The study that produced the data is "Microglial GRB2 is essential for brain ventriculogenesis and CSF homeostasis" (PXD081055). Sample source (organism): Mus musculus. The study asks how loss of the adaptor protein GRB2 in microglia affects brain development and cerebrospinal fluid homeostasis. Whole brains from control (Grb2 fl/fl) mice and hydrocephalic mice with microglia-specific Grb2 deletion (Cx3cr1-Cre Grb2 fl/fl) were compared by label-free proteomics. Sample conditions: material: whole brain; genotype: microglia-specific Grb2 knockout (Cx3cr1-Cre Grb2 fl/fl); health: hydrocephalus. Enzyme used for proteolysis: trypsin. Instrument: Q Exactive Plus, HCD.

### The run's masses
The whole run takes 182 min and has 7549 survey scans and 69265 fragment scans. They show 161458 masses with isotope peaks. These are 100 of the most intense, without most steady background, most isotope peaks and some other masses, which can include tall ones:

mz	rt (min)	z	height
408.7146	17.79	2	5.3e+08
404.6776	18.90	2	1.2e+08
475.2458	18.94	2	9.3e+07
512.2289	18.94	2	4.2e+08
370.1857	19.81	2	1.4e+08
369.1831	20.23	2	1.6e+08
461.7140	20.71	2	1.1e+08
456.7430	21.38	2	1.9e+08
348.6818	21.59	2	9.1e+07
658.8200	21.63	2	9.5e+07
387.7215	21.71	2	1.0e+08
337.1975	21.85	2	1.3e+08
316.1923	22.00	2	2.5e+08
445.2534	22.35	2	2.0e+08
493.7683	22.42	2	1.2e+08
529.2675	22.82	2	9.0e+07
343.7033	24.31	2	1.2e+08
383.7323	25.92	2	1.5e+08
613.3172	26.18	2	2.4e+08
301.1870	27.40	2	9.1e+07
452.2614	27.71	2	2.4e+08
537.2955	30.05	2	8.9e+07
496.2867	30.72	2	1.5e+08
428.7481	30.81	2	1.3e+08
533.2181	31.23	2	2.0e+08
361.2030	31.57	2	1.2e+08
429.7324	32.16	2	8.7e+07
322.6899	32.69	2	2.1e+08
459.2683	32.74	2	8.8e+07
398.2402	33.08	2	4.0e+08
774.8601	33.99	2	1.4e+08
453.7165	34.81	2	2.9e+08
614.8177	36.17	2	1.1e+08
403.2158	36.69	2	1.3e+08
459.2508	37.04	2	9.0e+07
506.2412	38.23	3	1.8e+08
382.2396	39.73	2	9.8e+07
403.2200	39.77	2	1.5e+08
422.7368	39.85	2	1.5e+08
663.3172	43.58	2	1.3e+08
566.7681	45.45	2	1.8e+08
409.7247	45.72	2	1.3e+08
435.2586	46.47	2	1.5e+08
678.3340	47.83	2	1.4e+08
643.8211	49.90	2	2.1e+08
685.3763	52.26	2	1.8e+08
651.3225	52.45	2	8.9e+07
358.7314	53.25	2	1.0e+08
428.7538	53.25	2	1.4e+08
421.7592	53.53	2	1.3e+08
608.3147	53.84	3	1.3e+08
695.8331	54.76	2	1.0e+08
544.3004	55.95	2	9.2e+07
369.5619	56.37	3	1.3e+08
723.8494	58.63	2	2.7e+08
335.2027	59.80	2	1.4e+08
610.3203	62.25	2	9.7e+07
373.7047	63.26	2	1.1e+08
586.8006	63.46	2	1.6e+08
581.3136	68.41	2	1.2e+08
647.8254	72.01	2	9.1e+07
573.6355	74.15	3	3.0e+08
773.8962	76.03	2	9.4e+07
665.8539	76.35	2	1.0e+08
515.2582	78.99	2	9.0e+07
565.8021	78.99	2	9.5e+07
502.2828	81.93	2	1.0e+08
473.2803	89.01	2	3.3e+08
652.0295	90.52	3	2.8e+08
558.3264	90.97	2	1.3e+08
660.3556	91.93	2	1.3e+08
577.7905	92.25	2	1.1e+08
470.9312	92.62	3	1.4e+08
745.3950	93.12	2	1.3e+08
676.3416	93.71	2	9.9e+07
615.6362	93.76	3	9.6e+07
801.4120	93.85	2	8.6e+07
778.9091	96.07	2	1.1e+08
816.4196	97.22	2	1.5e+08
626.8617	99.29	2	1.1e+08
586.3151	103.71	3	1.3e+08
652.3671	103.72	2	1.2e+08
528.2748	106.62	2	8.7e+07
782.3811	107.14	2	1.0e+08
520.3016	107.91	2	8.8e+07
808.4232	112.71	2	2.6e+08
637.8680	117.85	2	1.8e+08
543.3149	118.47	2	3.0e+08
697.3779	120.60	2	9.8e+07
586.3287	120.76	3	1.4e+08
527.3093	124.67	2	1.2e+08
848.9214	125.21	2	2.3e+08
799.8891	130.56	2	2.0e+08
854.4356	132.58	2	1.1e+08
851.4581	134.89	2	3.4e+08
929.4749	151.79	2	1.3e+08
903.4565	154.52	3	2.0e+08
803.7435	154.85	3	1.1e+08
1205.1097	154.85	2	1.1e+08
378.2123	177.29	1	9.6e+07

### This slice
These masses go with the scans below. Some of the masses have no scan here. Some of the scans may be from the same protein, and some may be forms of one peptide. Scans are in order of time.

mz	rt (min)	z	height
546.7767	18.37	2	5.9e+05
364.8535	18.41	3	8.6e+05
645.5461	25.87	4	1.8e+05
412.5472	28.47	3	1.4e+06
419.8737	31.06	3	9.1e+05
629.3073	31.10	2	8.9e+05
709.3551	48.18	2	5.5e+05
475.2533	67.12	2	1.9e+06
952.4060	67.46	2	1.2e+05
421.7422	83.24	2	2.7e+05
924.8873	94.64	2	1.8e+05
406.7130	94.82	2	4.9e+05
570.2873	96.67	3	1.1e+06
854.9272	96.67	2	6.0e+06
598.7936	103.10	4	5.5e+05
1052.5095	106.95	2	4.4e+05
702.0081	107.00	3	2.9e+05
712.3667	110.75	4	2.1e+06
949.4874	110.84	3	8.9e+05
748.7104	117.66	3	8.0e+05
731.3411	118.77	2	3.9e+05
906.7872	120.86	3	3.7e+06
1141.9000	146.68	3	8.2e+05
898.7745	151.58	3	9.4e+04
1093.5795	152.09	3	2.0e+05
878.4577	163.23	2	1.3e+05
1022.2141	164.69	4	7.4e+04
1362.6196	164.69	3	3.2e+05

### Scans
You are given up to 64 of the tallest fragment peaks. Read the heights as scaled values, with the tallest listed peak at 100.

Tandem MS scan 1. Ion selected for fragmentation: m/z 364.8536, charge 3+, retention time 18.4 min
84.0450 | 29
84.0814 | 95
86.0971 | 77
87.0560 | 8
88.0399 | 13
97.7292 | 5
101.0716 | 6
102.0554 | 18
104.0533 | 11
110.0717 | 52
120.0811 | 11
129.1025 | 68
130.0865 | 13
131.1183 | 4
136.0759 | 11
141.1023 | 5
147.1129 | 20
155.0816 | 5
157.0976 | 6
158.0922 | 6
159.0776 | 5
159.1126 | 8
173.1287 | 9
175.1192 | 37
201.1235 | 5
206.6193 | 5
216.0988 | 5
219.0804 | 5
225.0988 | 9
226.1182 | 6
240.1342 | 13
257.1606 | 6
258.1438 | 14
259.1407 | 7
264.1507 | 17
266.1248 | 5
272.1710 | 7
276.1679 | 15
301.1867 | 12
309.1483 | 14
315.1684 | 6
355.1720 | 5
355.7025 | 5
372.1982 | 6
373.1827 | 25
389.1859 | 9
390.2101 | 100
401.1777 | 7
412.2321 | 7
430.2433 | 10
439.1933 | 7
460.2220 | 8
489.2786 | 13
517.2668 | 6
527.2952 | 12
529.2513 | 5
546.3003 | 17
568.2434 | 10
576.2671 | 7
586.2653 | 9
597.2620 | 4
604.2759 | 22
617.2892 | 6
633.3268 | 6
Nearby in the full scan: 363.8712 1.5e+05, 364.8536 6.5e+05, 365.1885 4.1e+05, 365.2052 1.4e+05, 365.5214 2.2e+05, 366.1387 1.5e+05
First choice: KEMASGVNTR
Probability correct: 99%
Fragment annotation: {"y1": 175.1192, "y2": 276.1679, "y3": 390.2101, "y4": 489.2786, "y5": 546.3003, "y6": 633.3268, "b2": 258.1438, "b3": 389.1859, "b4": 460.2220, "b6": 604.2759, "y1-NH3": 158.0922, "y2-NH3": 259.1407, "y3-H2O": 372.1982, "y3-NH3": 373.1827, "b2-H2O": 240.1342, "b6-H2O": 586.2653, "internal-ASG": 216.0988, "internal-VNT": 315.1684, "E-H2O immonium": 84.0450, "K-NH3 immonium": 84.0814, "N immonium": 87.0560, "E immonium": 102.0554, "M immonium": 104.0533}

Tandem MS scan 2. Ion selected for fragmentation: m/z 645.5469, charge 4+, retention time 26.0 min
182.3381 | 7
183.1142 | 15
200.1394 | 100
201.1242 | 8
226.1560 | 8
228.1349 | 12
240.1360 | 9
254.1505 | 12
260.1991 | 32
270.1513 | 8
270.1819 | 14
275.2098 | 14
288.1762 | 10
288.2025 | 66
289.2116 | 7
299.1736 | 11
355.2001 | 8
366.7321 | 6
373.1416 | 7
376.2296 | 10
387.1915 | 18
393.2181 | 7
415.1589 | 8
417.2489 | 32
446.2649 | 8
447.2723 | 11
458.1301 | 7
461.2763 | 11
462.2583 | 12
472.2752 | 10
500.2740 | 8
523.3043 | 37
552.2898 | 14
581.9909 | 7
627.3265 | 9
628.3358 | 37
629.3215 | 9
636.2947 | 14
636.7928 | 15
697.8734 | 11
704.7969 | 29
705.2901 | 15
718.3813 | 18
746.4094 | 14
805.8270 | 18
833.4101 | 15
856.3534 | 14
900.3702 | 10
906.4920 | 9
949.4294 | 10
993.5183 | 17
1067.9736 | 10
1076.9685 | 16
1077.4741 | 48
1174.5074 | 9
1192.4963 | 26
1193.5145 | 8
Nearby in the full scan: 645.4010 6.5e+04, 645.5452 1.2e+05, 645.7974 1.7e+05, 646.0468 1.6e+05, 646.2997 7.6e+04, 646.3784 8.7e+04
First choice: NLAKPGVTSTSDSEDEDDQEGEKK
Probability correct: 99%
Fragment annotation: {"y2": 275.2098, "y4": 461.2763, "y6": 718.3813, "y6(3+)": 240.1360, "y7": 833.4101, "y9": 1077.4741, "y10": 1192.4963, "y12(2+)": 704.7969, "y14(2+)": 805.8270, "y15(2+)": 856.3534, "y20(2+)": 1076.9685, "b2": 228.1349, "b3": 299.1736, "y10-H2O": 1174.5074, "y20-H2O(2+)": 1067.9736, "b5-NH3(2+)": 254.1505, "a2": 200.1394, "internal-PGVT": 355.2001, "internal-DQE": 373.1416}

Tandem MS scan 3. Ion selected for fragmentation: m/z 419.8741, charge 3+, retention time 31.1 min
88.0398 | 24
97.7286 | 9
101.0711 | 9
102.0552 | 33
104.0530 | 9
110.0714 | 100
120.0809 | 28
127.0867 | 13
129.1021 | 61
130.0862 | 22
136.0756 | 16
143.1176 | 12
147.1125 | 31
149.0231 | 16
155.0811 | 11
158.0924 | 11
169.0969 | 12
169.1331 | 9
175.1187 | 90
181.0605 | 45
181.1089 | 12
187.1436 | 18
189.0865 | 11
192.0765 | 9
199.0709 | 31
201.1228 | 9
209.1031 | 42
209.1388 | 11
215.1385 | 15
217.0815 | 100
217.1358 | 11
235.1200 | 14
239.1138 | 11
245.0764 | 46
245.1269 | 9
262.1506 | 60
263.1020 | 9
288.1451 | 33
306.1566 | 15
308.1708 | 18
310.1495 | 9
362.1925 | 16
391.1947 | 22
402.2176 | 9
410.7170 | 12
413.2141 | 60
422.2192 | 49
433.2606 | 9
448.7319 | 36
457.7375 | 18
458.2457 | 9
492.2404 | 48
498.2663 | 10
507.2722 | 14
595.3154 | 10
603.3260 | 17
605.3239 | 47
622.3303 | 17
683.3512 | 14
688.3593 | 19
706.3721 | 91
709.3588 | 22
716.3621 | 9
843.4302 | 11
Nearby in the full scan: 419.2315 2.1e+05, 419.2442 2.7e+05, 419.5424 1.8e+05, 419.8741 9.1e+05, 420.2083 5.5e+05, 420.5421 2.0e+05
First choice: DEVAHTLTESR
Probability correct: 99%
Fragment annotation: {"y1": 175.1187, "y2": 262.1506, "y3": 391.1947, "y4": 492.2404, "y5": 605.3239, "y6": 706.3721, "y7": 843.4302, "y7(2+)": 422.2192, "y8(2+)": 457.7375, "y9(2+)": 507.2722, "b2": 245.0764, "y1-NH3": 158.0924, "y2-NH3": 245.1269, "y6-H2O": 688.3593, "y7-H2O(2+)": 413.2141, "y8-H2O(2+)": 448.7319, "y9-H2O(2+)": 498.2663, "a1": 88.0398, "a2": 217.0815, "internal-AH-CO": 181.1089, "internal-TL-CO": 187.1436, "internal-AH": 209.1031, "internal-TL": 215.1385, "internal-HT": 239.1138, "internal-VAH": 308.1708, "internal-AHT": 310.1495, "E immonium": 102.0552, "H immonium": 110.0714}

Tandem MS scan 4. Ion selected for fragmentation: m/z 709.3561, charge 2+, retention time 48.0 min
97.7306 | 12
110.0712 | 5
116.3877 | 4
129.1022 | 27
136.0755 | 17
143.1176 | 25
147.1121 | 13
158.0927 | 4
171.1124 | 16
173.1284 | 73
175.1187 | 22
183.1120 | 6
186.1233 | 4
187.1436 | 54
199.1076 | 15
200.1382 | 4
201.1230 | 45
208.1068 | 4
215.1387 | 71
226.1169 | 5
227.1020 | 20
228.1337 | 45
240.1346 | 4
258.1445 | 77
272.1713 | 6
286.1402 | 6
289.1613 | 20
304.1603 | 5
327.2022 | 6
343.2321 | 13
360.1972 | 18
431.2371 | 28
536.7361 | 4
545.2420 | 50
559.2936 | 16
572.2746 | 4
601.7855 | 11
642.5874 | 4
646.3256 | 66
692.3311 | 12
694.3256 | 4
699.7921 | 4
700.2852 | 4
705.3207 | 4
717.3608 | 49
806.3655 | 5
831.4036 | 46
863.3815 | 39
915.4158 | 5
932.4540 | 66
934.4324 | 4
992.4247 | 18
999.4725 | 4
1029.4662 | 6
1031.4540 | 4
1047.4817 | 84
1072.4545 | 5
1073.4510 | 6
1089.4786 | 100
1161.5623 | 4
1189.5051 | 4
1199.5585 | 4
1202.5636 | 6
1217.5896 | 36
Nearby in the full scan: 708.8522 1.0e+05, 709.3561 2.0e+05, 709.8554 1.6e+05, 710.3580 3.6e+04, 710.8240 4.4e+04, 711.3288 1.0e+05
First choice: SLGLDTNASQAAGGR
Probability correct: 99%
Fragment annotation: {"y1": 175.1187, "y3": 289.1613, "y4": 360.1972, "y5": 431.2371, "y6": 559.2936, "y7": 646.3256, "y8": 717.3608, "y9": 831.4036, "y10": 932.4540, "y11": 1047.4817, "y13": 1217.5896, "b2": 201.1230, "b3": 258.1445, "y1-NH3": 158.0927, "y11-H2O": 1029.4662, "y12-NH3(2+)": 572.2746, "b2-H2O": 183.1120, "b3-H2O": 240.1346, "a2": 173.1284, "internal-LG-CO": 143.1176, "internal-LG": 171.1124, "internal-GLD": 286.1402}

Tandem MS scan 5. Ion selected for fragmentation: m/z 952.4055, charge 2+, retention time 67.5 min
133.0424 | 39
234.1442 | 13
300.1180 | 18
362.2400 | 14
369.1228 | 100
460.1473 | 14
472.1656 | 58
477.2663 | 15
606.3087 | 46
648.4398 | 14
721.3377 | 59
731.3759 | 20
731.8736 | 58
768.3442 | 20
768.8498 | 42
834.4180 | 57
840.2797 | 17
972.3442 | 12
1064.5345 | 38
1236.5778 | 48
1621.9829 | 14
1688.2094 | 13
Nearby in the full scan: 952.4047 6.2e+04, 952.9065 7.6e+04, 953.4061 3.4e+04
First choice: (pyro)-QPC(cam)PSDGDMVIDEDKSK
Probability correct: 99%
Fragment annotation: {"y2": 234.1442, "y3": 362.2400, "y4": 477.2663, "y5": 606.3087, "y6": 721.3377, "y7": 834.4180, "y9": 1064.5345, "y11": 1236.5778, "y14(2+)": 768.3442, "b3": 369.1228, "b8": 840.2797, "internal-PSD": 300.1180, "internal-C(cam)PSD": 460.1473, "internal-PSDGD": 472.1656, "C(cam) immonium": 133.0424}

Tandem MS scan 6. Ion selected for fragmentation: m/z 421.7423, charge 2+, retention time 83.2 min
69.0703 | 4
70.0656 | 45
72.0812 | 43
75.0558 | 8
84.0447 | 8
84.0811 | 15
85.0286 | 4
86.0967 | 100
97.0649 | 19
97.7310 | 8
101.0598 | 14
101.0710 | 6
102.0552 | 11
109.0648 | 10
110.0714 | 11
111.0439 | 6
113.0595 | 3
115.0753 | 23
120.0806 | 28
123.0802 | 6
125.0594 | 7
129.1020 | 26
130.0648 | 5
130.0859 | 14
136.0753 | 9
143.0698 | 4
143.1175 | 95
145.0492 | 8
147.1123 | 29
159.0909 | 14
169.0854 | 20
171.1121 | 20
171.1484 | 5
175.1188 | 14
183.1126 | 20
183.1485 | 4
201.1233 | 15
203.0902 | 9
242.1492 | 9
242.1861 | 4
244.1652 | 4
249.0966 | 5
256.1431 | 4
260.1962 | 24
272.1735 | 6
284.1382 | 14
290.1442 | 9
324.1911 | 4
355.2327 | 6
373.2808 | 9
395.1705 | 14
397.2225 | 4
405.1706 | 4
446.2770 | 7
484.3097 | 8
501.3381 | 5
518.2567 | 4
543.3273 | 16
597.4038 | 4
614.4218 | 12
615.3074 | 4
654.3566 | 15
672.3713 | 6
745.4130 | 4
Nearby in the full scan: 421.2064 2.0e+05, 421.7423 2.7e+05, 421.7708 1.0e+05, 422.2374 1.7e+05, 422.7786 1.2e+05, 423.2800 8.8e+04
First choice: GIEPWLK
Probability correct: 99%
Fragment annotation: {"y1": 147.1123, "y2": 260.1962, "y3": 446.2770, "y4": 543.3273, "y5": 672.3713, "b2": 171.1121, "y1-H2O": 129.1020, "y1-NH3": 130.0859, "y2-H2O": 242.1861, "y5-H2O": 654.3566, "a2": 143.1175, "internal-PW-CO": 256.1431, "internal-PW": 284.1382, "internal-PWL": 397.2225, "P immonium": 70.0656, "E-H2O immonium": 84.0447, "K-NH3 immonium": 84.0811, "L/I immonium": 86.0967, "E immonium": 102.0552, "W immonium": 159.0909}

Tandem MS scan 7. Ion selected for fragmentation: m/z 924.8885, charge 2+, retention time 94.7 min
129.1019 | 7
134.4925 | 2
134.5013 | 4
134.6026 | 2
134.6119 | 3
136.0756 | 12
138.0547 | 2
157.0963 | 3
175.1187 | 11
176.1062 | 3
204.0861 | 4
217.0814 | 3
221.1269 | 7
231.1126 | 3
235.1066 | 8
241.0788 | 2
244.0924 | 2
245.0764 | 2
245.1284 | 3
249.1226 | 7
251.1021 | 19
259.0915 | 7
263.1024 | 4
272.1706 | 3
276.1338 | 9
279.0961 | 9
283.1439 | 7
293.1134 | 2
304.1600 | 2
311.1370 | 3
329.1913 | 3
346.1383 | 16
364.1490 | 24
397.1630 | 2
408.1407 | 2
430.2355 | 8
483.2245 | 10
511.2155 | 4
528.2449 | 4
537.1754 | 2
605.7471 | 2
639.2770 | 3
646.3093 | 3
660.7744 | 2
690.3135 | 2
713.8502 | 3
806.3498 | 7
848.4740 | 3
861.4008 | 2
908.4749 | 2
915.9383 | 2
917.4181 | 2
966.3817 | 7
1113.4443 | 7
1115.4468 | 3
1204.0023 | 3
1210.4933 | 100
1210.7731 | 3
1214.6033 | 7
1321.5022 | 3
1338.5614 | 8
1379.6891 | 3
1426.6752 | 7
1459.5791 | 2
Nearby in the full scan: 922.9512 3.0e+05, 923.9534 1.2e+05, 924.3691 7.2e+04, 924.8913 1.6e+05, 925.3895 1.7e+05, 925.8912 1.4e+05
First choice: FTDFQPFC(cam)C(cam)SETGPR
Probability correct: 99%
Fragment annotation: {"y1": 175.1187, "y2": 272.1706, "y3": 329.1913, "y4": 430.2355, "y6": 646.3093, "y7": 806.3498, "y8": 966.3817, "y9": 1113.4443, "y10": 1210.4933, "y10(2+)": 605.7471, "y11": 1338.5614, "b2": 249.1226, "b3": 364.1490, "b4": 511.2155, "b5": 639.2770, "y11-H2O(2+)": 660.7744, "b2-H2O": 231.1126, "b3-H2O": 346.1383, "a2": 221.1269, "a4": 483.2245, "internal-TD": 217.0814, "internal-DF-CO": 235.1066, "internal-PF": 245.1284, "internal-DF": 263.1024, "internal-FQ": 276.1338}

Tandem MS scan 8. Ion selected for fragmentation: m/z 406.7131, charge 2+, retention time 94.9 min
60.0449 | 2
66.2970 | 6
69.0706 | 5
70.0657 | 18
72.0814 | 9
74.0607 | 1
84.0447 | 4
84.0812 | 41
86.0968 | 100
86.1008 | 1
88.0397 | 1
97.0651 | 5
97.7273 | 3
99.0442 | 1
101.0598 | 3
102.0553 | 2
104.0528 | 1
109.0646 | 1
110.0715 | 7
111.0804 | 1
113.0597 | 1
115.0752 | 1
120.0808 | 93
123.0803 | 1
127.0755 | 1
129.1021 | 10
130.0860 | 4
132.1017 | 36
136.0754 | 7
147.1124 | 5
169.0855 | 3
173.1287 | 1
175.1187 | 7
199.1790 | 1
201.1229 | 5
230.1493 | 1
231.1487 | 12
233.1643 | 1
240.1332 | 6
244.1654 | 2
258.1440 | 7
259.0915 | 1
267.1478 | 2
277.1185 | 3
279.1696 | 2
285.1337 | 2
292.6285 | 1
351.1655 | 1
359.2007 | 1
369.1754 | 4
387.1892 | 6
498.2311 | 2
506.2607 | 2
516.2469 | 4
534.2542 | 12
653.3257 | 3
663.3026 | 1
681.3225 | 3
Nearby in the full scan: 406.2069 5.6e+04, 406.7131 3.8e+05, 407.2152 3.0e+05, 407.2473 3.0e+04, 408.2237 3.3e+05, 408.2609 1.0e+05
First choice: SLEGFFI
Probability correct: 75%
Fragment annotation: {"y1": 132.1017, "y2": 279.1696, "b2": 201.1229, "b4": 387.1892, "b5": 534.2542, "b6": 681.3225, "b4-H2O": 369.1754, "b5-H2O": 516.2469, "a1": 60.0449, "a2": 173.1287, "a5": 506.2607, "a6": 653.3257, "E-H2O immonium": 84.0447, "L/I immonium": 86.0968, "E immonium": 102.0553, "F immonium": 120.0808}

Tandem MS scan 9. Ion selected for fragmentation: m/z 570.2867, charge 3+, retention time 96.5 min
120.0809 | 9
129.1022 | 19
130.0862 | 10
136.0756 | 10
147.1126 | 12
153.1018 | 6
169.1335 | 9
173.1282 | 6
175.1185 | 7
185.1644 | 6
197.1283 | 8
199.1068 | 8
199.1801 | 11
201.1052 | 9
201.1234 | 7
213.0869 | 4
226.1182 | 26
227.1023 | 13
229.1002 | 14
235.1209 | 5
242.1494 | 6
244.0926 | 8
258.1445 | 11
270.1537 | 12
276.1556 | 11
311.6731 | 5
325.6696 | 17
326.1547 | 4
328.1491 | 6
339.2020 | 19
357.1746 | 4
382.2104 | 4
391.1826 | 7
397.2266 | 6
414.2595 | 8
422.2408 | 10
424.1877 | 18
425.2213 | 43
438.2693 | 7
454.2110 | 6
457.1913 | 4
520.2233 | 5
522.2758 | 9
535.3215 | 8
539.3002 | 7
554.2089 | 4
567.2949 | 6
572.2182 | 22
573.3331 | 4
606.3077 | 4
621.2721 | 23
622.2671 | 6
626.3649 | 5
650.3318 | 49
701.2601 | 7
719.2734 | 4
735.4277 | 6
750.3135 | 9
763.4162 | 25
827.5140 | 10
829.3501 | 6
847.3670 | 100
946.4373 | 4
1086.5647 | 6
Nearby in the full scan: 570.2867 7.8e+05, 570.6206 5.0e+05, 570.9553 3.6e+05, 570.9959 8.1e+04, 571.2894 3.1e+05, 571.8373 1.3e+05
First choice: PMPVPQLVPETEDEK
Probability correct: 99%
Fragment annotation: {"y1": 147.1126, "y2": 276.1556, "y3": 391.1826, "y4": 520.2233, "y5": 621.2721, "y6": 750.3135, "y7": 847.3670, "y7(2+)": 424.1877, "y8": 946.4373, "b2": 229.1002, "b3": 326.1547, "b4": 425.2213, "b5": 522.2758, "b6": 650.3318, "b7": 763.4162, "y1-H2O": 129.1022, "y1-NH3": 130.0862, "y2-H2O": 258.1445, "y7-H2O": 829.3501, "a2": 201.1052, "a4": 397.2266, "internal-PV-CO": 169.1335, "internal-PV": 197.1283, "internal-PE-CO": 199.1068, "internal-PQ": 226.1182, "internal-PE": 227.1023, "internal-QL": 242.1494, "internal-PET": 328.1491, "internal-PQL": 339.2020, "internal-PVPQ": 422.2408, "internal-VPQL": 438.2693, "internal-PETE": 457.1913, "internal-PVPQL": 535.3215, "internal-PETED": 572.2182, "internal-PETEDE": 701.2601}

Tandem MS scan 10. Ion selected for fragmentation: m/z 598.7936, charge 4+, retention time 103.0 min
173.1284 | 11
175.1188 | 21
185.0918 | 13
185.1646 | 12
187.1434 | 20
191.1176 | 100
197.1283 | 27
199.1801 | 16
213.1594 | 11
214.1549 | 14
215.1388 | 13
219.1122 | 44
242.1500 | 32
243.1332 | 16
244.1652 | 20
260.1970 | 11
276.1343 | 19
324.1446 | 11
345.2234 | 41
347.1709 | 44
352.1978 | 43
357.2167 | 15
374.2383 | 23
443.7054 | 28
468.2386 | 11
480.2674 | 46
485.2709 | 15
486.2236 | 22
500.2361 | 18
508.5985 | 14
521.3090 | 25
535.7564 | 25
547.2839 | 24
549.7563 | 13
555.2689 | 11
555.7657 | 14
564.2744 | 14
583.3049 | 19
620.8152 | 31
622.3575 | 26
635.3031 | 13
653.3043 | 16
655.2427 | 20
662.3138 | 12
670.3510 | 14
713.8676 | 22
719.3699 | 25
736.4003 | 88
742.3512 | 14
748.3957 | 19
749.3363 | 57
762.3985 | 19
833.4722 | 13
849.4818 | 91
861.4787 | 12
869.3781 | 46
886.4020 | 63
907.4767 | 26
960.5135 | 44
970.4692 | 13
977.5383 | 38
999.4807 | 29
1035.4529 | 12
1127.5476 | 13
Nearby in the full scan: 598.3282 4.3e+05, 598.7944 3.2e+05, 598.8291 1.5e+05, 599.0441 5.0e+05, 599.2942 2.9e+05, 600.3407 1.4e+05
First choice: TLHWDTDPSVLQLHSDSDLGR
Probability correct: 99%
Fragment annotation: {"y1": 175.1188, "y3": 345.2234, "y5": 547.2839, "y6": 662.3138, "y7": 749.3363, "y8": 886.4020, "y8(2+)": 443.7054, "y9": 999.4807, "y10": 1127.5476, "y10(2+)": 564.2744, "y11(2+)": 620.8152, "y12(2+)": 670.3510, "y13(2+)": 713.8676, "y14(2+)": 762.3985, "y14(3+)": 508.5985, "b2": 215.1388, "b3": 352.1978, "b5": 653.3043, "b7": 869.3781, "y10-H2O(2+)": 555.2689, "y10-NH3(2+)": 555.7657, "b2-H2O": 197.1283, "b9-H2O": 1035.4529, "a2": 187.1434}

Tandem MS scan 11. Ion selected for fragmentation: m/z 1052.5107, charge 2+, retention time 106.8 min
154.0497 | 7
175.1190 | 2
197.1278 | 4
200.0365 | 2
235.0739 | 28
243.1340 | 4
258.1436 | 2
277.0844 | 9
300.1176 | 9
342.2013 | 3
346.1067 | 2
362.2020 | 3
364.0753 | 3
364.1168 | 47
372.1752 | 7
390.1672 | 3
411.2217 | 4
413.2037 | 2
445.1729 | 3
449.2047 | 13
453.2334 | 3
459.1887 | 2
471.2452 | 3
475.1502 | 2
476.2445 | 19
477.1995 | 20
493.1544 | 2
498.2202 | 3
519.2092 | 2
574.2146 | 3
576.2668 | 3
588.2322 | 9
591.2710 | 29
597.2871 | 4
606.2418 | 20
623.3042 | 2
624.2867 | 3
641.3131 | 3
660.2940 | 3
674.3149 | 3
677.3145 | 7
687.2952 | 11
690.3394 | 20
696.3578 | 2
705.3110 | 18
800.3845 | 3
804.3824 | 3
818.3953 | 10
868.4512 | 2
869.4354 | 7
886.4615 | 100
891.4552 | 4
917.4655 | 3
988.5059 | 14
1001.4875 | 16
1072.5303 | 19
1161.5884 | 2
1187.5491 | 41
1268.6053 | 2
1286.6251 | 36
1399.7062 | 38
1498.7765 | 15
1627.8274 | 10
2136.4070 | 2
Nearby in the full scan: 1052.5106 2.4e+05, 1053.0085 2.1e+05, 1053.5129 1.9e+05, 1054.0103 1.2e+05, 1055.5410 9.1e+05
First choice: SM(ox)EIEVLVDADPVVDNSQK
Probability correct: 99%
Fragment annotation: {"y3": 362.2020, "y4": 476.2445, "y5": 591.2710, "y6": 690.3394, "y8": 886.4615, "y9": 1001.4875, "y10": 1072.5303, "y11": 1187.5491, "y12": 1286.6251, "y13": 1399.7062, "y14": 1498.7765, "y15": 1627.8274, "b2": 235.0739, "b3": 364.1168, "b4": 477.1995, "b5": 606.2418, "b6": 705.3110, "b7": 818.3953, "b8": 917.4655, "y2-NH3": 258.1436, "y8-H2O": 868.4512, "y8-NH3": 869.4354, "y12-H2O": 1268.6053, "b3-CH4SO": 300.1176, "b3-H2O": 346.1067, "b4-CH4SO": 413.2037, "b4-H2O": 459.1887, "b5-H2O": 588.2322, "b6-CH4SO": 641.3131, "b6-H2O": 687.2952, "b7-H2O": 800.3845, "a4": 449.2047, "a6": 677.3145, "internal-PV": 197.1278, "internal-EI": 243.1340, "internal-M(ox)E": 277.0844, "internal-IEV": 342.2013, "internal-EIE": 372.1752, "internal-M(ox)EI": 390.1672, "internal-DPVV": 411.2217, "internal-EIEV": 471.2452, "internal-M(ox)EIE": 519.2092}

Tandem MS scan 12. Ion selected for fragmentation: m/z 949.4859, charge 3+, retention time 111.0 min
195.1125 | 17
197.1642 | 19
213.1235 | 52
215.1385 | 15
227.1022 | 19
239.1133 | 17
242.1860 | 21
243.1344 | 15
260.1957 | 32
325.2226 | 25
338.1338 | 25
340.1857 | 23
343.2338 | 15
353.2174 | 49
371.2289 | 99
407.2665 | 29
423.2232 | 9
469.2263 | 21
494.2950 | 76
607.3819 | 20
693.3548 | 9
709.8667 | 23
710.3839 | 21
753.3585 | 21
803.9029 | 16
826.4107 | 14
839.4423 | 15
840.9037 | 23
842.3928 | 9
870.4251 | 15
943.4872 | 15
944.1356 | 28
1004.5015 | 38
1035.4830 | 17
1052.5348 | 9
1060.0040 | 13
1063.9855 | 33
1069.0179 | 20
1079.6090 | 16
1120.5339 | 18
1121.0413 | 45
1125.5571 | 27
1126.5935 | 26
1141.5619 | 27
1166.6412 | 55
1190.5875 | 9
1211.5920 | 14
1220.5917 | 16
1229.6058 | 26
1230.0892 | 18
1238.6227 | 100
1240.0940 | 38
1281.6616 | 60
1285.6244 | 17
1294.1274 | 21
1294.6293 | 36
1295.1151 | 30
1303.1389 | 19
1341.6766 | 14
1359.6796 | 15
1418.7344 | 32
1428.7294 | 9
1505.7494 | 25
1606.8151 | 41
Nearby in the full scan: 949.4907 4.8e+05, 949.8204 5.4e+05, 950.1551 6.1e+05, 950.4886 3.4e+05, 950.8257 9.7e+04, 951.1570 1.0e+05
First choice: KIEPELEGSSAVTSHDSSTNGLISFIK
Probability correct: 99%
Fragment annotation: {"y2": 260.1957, "y3": 407.2665, "y4": 494.2950, "y5": 607.3819, "y10": 1079.6090, "y11": 1166.6412, "y12": 1281.6616, "y13": 1418.7344, "y13(2+)": 709.8667, "y14": 1505.7494, "y15": 1606.8151, "y15(2+)": 803.9029, "y20(2+)": 1004.5015, "y21(2+)": 1069.0179, "y22(2+)": 1125.5571, "y24(2+)": 1238.6227, "y25(2+)": 1303.1389, "y26(2+)": 1359.6796, "b2": 242.1860, "b3": 371.2289, "b7": 839.4423, "b11": 1141.5619, "b13": 1341.6766, "b14": 1428.7294, "b16(2+)": 840.9037, "b20(2+)": 1035.4830, "b21(2+)": 1063.9855, "b22(2+)": 1120.5339, "b24(2+)": 1220.5917, "b25(2+)": 1294.1274, "y21-H2O(2+)": 1060.0040, "y24-H2O(2+)": 1229.6058, "y24-NH3(2+)": 1230.0892, "y25-NH3(2+)": 1294.6293, "b3-H2O": 353.2174, "b10-H2O": 1052.5348, "b24-H2O(2+)": 1211.5920, "b25-NH3(2+)": 1285.6244, "a3": 343.2338, "prec-H2O(3+)": 943.4872, "internal-IE-CO": 215.1385, "internal-EP": 227.1022, "internal-IE": 243.1344, "internal-IEP": 340.1857, "internal-IEPE": 469.2263, "b22(2+) M+1": 1121.0413}

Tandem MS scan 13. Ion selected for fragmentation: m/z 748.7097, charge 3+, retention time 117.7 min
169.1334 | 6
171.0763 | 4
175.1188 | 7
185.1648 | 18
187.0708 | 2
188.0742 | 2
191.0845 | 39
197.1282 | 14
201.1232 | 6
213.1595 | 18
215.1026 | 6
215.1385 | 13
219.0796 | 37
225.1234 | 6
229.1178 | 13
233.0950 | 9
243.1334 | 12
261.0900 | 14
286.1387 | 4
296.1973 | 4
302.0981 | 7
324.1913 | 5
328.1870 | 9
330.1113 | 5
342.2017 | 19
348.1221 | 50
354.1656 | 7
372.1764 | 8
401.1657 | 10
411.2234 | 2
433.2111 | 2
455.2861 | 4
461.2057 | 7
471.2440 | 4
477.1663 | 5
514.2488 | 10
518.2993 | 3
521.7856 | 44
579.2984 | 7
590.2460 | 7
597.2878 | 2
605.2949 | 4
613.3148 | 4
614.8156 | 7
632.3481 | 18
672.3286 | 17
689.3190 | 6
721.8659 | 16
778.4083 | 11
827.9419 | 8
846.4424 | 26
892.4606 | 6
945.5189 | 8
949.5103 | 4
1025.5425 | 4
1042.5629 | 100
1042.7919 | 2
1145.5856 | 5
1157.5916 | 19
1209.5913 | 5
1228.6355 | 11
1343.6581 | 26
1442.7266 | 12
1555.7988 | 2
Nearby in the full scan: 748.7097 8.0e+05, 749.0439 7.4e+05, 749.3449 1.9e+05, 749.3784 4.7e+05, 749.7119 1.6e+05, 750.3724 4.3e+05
First choice: SMEIEVLVDADPVVDNSQKR
Probability correct: 99%
Fragment annotation: {"y1": 175.1188, "y4": 518.2993, "y5": 632.3481, "y7": 846.4424, "y8": 945.5189, "y9": 1042.5629, "y9(2+)": 521.7856, "y10": 1157.5916, "y10(2+)": 579.2984, "y11": 1228.6355, "y11(2+)": 614.8156, "y12": 1343.6581, "y12(2+)": 672.3286, "y13": 1442.7266, "y13(2+)": 721.8659, "y14": 1555.7988, "y14(2+)": 778.4083, "y15(2+)": 827.9419, "y16(2+)": 892.4606, "b2": 219.0796, "b3": 348.1221, "b4": 461.2057, "b5": 590.2460, "b6": 689.3190, "y9-NH3": 1025.5425, "b3-H2O": 330.1113, "a2": 191.0845, "a4": 433.2111, "internal-PV-CO": 169.1334, "internal-VL-CO": 185.1648, "internal-DA": 187.0708, "internal-PV": 197.1282, "internal-EV-CO": 201.1232, "internal-VL": 213.1595, "internal-VD": 215.1026, "internal-EI-CO": 215.1385, "internal-EI-H2O": 225.1234, "internal-EV": 229.1178, "internal-ME-CO": 233.0950, "internal-EI": 243.1334, "internal-ME": 261.0900, "internal-VDA": 286.1387, "internal-PVV": 296.1973, "internal-DAD": 302.0981, "internal-IEV-H2O": 324.1913, "internal-LVD": 328.1870, "internal-IEV": 342.2017, "internal-EIE-H2O": 354.1656, "internal-EIE": 372.1764, "internal-VDAD": 401.1657, "internal-DPVV": 411.2234, "internal-IEVL": 455.2861, "internal-EIEV": 471.2440}

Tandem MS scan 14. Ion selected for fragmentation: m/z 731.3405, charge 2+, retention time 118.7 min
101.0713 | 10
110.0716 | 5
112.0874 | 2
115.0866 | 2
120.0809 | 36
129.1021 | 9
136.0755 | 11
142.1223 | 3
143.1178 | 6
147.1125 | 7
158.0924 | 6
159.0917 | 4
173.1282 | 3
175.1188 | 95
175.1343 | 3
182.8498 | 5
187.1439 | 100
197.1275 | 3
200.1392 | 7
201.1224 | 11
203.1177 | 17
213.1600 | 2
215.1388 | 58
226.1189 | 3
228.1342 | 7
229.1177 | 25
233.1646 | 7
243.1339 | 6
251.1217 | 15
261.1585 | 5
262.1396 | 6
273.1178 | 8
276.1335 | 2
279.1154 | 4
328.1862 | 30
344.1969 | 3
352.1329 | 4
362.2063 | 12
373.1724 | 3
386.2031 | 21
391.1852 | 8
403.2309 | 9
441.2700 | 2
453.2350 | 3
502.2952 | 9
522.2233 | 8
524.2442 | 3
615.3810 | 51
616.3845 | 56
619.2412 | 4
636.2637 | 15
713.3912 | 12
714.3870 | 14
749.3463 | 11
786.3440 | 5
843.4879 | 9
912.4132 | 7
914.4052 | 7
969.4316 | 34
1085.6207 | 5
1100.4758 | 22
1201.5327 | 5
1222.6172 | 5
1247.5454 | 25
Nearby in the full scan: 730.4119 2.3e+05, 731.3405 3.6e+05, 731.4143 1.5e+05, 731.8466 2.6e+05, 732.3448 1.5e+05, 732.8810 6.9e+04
First choice: TIFMGYLNMEDK
Probability correct: 99%
Fragment annotation: {"y1": 147.1125, "y2": 262.1396, "y3": 391.1852, "y4": 522.2233, "y5": 636.2637, "y6": 749.3463, "y7": 912.4132, "y8": 969.4316, "y9": 1100.4758, "y10": 1247.5454, "b2": 215.1388, "b3": 362.2063, "y1-H2O": 129.1021, "y3-H2O": 373.1724, "y5-NH3": 619.2412, "b2-H2O": 197.1275, "b3-H2O": 344.1969, "a2": 187.1439, "internal-LN-CO": 200.1392, "internal-LN": 228.1342, "internal-IF-CO": 233.1646, "internal-FM-CO": 251.1217, "internal-IF": 261.1585, "internal-FM": 279.1154, "internal-MGY": 352.1329, "F immonium": 120.0809, "Y immonium": 136.0755}

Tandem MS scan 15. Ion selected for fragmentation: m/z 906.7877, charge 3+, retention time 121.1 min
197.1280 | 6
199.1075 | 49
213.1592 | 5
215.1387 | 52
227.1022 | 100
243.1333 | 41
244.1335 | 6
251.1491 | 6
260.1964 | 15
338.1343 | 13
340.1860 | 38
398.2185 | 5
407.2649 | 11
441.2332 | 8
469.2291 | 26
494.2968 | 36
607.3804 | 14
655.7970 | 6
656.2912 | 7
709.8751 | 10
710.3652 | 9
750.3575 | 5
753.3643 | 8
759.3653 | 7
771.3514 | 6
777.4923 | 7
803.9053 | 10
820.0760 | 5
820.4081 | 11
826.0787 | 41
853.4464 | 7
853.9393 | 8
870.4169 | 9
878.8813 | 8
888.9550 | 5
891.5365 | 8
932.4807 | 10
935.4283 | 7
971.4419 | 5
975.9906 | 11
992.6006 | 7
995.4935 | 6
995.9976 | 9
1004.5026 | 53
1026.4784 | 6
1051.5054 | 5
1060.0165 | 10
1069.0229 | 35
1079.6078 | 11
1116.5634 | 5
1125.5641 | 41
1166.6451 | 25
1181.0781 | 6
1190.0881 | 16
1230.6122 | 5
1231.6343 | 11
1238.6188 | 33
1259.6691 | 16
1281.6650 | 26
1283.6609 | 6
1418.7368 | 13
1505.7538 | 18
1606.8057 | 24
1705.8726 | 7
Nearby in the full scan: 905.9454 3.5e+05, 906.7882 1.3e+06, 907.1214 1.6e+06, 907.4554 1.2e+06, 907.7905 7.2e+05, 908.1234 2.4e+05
Compared with scan 12, the neutral mass is about 128.09 Da lighter. The peaks in common include that scan's y13, y14, y15, y15(2+), y20(2+), y21(2+), y22(2+) and y24(2+). Moved by the same mass, divided by the ion's charge: scan 12's b3 to 243.1333 (b2 here), b20(2+) to 971.4419 (b19(2+) here).
First choice: IEPELEGSSAVTSHDSSTNGLISFIK
Probability correct: 99%
Fragment annotation: {"y2": 260.1964, "y3": 407.2649, "y4": 494.2968, "y5": 607.3804, "y7": 777.4923, "y8": 891.5365, "y10": 1079.6078, "y11": 1166.6451, "y12": 1281.6650, "y13": 1418.7368, "y14": 1505.7538, "y15": 1606.8057, "y15(2+)": 803.9053, "y16": 1705.8726, "y16(2+)": 853.4464, "y17(2+)": 888.9550, "y18(2+)": 932.4807, "y19(2+)": 975.9906, "y20(2+)": 1004.5026, "y21(2+)": 1069.0229, "y22(2+)": 1125.5641, "y23(2+)": 1190.0881, "y24(2+)": 1238.6188, "y24(3+)": 826.0787, "b2": 243.1333, "b3": 340.1860, "b4": 469.2291, "b19(2+)": 971.4419, "y20-H2O(2+)": 995.4935, "y20-NH3(2+)": 995.9976, "y21-H2O(2+)": 1060.0165, "y22-H2O(2+)": 1116.5634, "y23-H2O(2+)": 1181.0781, "a2": 215.1387, "a4": 441.2332, "internal-EP-CO": 199.1075, "internal-EP": 227.1022}

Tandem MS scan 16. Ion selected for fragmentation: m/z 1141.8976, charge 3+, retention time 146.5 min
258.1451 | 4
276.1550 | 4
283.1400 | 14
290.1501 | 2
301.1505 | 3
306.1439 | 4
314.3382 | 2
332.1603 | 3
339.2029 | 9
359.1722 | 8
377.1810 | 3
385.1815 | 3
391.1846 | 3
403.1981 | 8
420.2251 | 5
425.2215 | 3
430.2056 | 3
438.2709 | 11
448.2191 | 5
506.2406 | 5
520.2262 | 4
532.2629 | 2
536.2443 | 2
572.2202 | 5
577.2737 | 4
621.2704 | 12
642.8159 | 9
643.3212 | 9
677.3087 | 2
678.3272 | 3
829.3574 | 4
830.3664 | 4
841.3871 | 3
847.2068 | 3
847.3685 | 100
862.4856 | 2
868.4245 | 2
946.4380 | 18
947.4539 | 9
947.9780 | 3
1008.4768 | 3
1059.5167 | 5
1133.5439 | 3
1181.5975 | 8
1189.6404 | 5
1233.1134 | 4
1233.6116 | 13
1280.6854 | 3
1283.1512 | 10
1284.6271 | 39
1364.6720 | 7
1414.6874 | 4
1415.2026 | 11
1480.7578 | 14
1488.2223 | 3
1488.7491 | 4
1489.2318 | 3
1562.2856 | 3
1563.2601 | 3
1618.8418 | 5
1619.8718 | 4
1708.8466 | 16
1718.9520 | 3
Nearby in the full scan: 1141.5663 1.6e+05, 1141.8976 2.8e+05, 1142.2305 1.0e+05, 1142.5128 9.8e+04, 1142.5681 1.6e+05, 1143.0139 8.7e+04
Against scan 9, this peptide measures about 1714.83 Da heavier. The peaks in common include scan 9's y2, y3, y4, y5, y7 and y8.
First choice: AASAFFTYVSLN(deam)QEGKPMPVPQLVPETEDEK
Probability correct: 65%
Other contenders: AASAFFTYVSLNQ(deam)EGKPMPVPQLVPETEDEK, probability 15%
Fragment annotation, assuming the first: {"y2": 276.1550, "y3": 391.1846, "y4": 520.2262, "y5": 621.2704, "y7": 847.3685, "y8": 946.4380, "y9": 1059.5167, "y11": 1284.6271, "y11(2+)": 642.8159, "y13": 1480.7578, "y15": 1708.8466, "y20(2+)": 1133.5439, "y22(2+)": 1233.6116, "y23(2+)": 1283.1512, "y24(2+)": 1364.6720, "y25(2+)": 1415.2026, "y26(2+)": 1488.7491, "y27(2+)": 1562.2856, "b4": 301.1505, "b5": 448.2191, "y2-H2O": 258.1451, "y7-H2O": 829.3574, "y21-NH3(2+)": 1181.5975, "b4-H2O": 283.1400, "b5-H2O": 430.2056, "b6-H2O": 577.2737, "b7-H2O": 678.3272, "b8-H2O": 841.3871, "a5": 420.2251, "internal-SAF": 306.1439, "internal-PQL": 339.2029, "internal-ASAF": 377.1810, "internal-PMPV": 425.2215, "internal-VPQL": 438.2709, "internal-PETED": 572.2202, "y11(2+) M+1": 643.3212, "y7-H2O M+1": 830.3664}

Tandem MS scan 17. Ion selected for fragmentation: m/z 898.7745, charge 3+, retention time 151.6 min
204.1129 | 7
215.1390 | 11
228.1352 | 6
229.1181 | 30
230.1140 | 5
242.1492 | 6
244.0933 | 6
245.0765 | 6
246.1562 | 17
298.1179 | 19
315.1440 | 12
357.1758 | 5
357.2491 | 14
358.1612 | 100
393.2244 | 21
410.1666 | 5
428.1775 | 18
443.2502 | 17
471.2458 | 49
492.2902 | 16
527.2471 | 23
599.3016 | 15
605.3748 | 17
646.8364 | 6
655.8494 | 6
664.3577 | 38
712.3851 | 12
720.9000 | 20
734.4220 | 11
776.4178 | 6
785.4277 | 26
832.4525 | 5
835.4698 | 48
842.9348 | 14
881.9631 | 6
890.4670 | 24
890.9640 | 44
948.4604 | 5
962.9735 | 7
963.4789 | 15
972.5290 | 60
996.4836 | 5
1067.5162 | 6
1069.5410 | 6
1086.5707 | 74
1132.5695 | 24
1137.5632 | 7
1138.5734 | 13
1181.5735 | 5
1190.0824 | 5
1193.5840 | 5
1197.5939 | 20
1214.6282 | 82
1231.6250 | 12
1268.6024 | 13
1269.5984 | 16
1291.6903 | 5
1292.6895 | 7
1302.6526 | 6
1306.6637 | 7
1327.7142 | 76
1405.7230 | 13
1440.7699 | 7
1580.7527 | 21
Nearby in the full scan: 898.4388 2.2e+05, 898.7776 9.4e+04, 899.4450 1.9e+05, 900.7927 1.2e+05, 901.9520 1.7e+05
First choice: WQQEVVETIYDAVNADTDKIEAR isolated at M+1
Probability correct: 90%
Fragment annotation: {"y2": 246.1562, "y7": 832.4525, "y10": 1132.5695, "y11": 1231.6250, "y12": 1302.6526, "y14": 1580.7527, "y21(2+)": 1190.0824, "b2": 315.1440, "y21-NH3(2+)": 1181.5735, "b2-NH3": 298.1179}

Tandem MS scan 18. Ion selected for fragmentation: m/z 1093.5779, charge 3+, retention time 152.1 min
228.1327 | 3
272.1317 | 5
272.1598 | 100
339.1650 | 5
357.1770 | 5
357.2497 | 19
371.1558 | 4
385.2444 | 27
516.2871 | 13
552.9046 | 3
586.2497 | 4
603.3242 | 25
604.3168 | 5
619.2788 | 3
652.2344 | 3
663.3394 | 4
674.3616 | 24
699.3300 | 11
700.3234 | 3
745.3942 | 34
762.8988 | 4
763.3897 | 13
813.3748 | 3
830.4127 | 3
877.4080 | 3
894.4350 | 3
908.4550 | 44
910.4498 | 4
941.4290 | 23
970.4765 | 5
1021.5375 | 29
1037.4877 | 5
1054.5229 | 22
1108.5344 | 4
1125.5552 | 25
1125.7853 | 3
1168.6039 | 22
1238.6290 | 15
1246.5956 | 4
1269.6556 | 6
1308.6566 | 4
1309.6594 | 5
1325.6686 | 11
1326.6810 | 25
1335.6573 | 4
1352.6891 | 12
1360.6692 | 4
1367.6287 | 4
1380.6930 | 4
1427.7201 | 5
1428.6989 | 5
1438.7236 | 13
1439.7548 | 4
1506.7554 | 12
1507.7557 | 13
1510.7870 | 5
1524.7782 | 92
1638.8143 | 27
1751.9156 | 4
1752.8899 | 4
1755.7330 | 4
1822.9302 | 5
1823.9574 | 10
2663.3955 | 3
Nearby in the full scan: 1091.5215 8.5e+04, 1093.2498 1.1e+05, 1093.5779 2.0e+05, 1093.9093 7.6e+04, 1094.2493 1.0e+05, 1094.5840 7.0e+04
First choice: LMGGLDMLILNHITQTSLSLFHDDIHSVR isolated at M+2
Probability correct: 50%
Other contenders: LMGGLDMLILN(deam)HITQTSLSLFHDDIHSVR isolated at M+1, probability 10%
Fragment annotation, assuming the first: {"y9": 1125.5552, "y10": 1238.6290, "y11": 1325.6686, "y11(2+)": 663.3394, "y12": 1438.7236, "y13(2+)": 763.3897, "b12": 1308.6566, "b16": 1751.9156, "y9-NH3": 1108.5344, "y13-H2O": 1507.7557, "b7-H2O": 700.3234, "b12 M+1": 1309.6594, "y11 M+1": 1326.6810}

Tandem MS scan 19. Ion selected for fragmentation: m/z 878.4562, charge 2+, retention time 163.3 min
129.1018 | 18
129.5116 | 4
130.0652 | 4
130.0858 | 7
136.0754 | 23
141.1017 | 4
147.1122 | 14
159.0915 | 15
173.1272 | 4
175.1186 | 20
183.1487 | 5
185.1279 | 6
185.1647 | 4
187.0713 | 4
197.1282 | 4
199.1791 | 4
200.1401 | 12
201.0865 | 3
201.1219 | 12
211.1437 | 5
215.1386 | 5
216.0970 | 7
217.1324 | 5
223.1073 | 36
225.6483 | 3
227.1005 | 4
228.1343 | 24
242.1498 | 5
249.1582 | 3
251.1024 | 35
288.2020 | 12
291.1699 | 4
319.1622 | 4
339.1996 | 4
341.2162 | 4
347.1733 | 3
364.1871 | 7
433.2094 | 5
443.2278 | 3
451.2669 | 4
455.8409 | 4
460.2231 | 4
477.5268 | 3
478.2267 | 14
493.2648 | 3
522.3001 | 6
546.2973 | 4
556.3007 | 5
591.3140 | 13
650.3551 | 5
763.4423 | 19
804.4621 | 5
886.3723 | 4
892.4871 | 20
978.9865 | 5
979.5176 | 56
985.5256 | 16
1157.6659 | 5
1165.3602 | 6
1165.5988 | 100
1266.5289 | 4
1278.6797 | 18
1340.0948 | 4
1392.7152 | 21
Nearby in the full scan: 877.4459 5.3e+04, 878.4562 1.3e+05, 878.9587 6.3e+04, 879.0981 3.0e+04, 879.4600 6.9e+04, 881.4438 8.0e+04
First choice: SYLNIWSELQAYIR
Probability correct: 99%
Fragment annotation: {"y1": 175.1186, "y2": 288.2020, "y3": 451.2669, "y4": 522.3001, "y5": 650.3551, "y6": 763.4423, "y7": 892.4871, "y8": 979.5176, "y9": 1165.5988, "y10": 1278.6797, "y11": 1392.7152, "b2": 251.1024, "b3": 364.1871, "b4": 478.2267, "b5": 591.3140, "b4-H2O": 460.2231, "a2": 223.1073, "internal-LN-CO": 200.1401, "internal-LN": 228.1343, "internal-LQ": 242.1498, "internal-LNI": 341.2162, "Y immonium": 136.0754, "W immonium": 159.0915}

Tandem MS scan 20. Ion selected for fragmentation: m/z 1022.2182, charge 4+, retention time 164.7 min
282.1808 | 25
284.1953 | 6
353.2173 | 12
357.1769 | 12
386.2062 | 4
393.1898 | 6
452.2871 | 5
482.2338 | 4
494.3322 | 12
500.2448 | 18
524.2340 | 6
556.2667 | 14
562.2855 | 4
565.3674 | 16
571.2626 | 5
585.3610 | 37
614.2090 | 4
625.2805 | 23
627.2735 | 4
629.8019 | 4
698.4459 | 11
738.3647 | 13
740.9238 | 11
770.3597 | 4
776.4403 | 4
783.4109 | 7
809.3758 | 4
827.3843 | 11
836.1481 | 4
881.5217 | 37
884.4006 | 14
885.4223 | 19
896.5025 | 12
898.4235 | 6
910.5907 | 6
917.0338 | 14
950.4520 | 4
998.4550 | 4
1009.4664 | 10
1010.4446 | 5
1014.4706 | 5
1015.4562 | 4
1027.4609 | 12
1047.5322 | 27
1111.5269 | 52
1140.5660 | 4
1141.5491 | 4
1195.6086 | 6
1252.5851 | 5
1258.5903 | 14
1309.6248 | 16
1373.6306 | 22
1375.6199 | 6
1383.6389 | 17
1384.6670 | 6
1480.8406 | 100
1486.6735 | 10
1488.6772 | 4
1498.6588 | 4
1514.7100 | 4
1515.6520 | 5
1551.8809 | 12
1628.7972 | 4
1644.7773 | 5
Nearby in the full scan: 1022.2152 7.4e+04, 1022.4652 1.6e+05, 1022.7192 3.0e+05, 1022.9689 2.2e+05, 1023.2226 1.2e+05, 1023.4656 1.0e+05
First choice: SLGQNPTEAELQDMINEVDADGNGTIDFPEFLTMM(ox)AR
Probability correct: 85%
Other contenders: SLGQNPTEAELQDMINEVDADGNGTIDFPEFLTM(ox)MAR, probability 5%
Fragment annotation, assuming the first: {"y3": 393.1898, "y4": 524.2340, "y5": 625.2805, "y6": 738.3647, "y7": 885.4223, "y8": 1014.4706, "y9": 1111.5269, "y9(2+)": 556.2667, "y10": 1258.5903, "y10(2+)": 629.8019, "y11": 1373.6306, "y14": 1644.7773, "b4": 386.2062, "b5": 500.2448, "b8": 827.3843, "b9": 898.4235, "b10": 1027.4609, "b11": 1140.5660, "b13": 1383.6389, "y9-CH4SO": 1047.5322, "y11-CH4SO": 1309.6248, "b5-H2O": 482.2338, "b8-H2O": 809.3758, "b10-H2O": 1009.4664, "b10-NH3": 1010.4446, "internal-LQD": 357.1769}
Looks chimeric with: LVAPLAPDMQVLVIPLLDK, 2+, precursor 1023.11. Ions: b3 284.1953, b5 494.3322, b6 565.3674, y5 585.3610, y6 698.4459, y8 910.5907, y13 1480.8406, y14 1551.8809

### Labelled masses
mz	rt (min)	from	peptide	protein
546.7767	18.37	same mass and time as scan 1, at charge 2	KEMASGVNTR	Atp6v0a1
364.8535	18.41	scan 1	KEMASGVNTR	Atp6v0a1
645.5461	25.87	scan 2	NLAKPGVTSTSDSEDEDDQEGEKK	Psip1
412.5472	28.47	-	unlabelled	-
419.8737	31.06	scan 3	DEVAHTLTESR	Akt3
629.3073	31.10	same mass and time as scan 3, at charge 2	DEVAHTLTESR	Akt3
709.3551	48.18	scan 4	SLGLDTNASQAAGGR	Rftn2
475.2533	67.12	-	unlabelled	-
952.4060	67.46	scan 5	(pyro)-QPC(cam)PSDGDMVIDEDKSK	Psip1
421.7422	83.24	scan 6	GIEPWLK	Ppp6r2
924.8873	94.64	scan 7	FTDFQPFC(cam)C(cam)SETGPR	Ppp6r2
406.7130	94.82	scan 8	SLEGFFI (uncertain)	Rftn2, if the peptide is right
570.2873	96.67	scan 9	PMPVPQLVPETEDEK	Acot7
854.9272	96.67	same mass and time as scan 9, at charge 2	PMPVPQLVPETEDEK	Acot7
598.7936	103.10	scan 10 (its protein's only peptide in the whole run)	TLHWDTDPSVLQLHSDSDLGR	Dync1i2 (rests on one peptide)
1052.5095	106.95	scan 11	SM(ox)EIEVLVDADPVVDNSQK	Acot7
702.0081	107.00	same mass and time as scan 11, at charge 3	SM(ox)EIEVLVDADPVVDNSQK	Acot7
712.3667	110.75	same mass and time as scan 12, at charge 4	KIEPELEGSSAVTSHDSSTNGLISFIK	Gpi
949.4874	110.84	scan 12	KIEPELEGSSAVTSHDSSTNGLISFIK	Gpi
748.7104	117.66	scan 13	SMEIEVLVDADPVVDNSQKR	Acot7
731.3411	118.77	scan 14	TIFMGYLNMEDK	Acsbg1
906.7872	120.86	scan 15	IEPELEGSSAVTSHDSSTNGLISFIK	Gpi
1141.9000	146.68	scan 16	AASAFFTYVSLN(deam)QEGKPMPVPQLVPETEDEK (uncertain)	Acot7, if the peptide is right
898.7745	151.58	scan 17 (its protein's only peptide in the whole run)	WQQEVVETIYDAVNADTDKIEAR isolated at M+1	Grk3 (rests on one peptide)
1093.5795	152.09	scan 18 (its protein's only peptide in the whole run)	LMGGLDMLILNHITQTSLSLFHDDIHSVR isolated at M+2 (only a guess)	Hsd11b1, if the peptide is right (rests on one peptide)
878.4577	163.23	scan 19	SYLNIWSELQAYIR	Cap2
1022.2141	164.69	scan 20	SLGQNPTEAELQDMINEVDADGNGTIDFPEFLTMM(ox)AR (site uncertain)	Calm1
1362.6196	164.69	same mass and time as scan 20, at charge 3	SLGQNPTEAELQDMINEVDADGNGTIDFPEFLTMM(ox)AR (site uncertain)	Calm1

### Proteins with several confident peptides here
- Scans 2 and 5: 2 peptides of PC4 and SFRS1-interacting protein (Psip1, Q99JF8). These scans cover residues 201-217 and 262-285 of its 528 residues.
- Scans 6 and 7: 2 peptides of Serine/threonine-protein phosphatase 6 regulatory subunit 2 (Ppp6r2, Q8R3Q2). These scans cover residues 307-313 and 729-743 of its 923 residues.
- Scans 9, 11 and 13: 3 peptides of Cytosolic acyl coenzyme A thioester hydrolase (Acot7, Q91V12). These scans cover residues 304-323 and 342-356 of its 381 residues. Scan 16 may belong here too.
- Scans 12 and 15: 2 peptides of Glucose-6-phosphate isomerase (Gpi, P06745). These scans cover residues 524-550 of its 558 residues.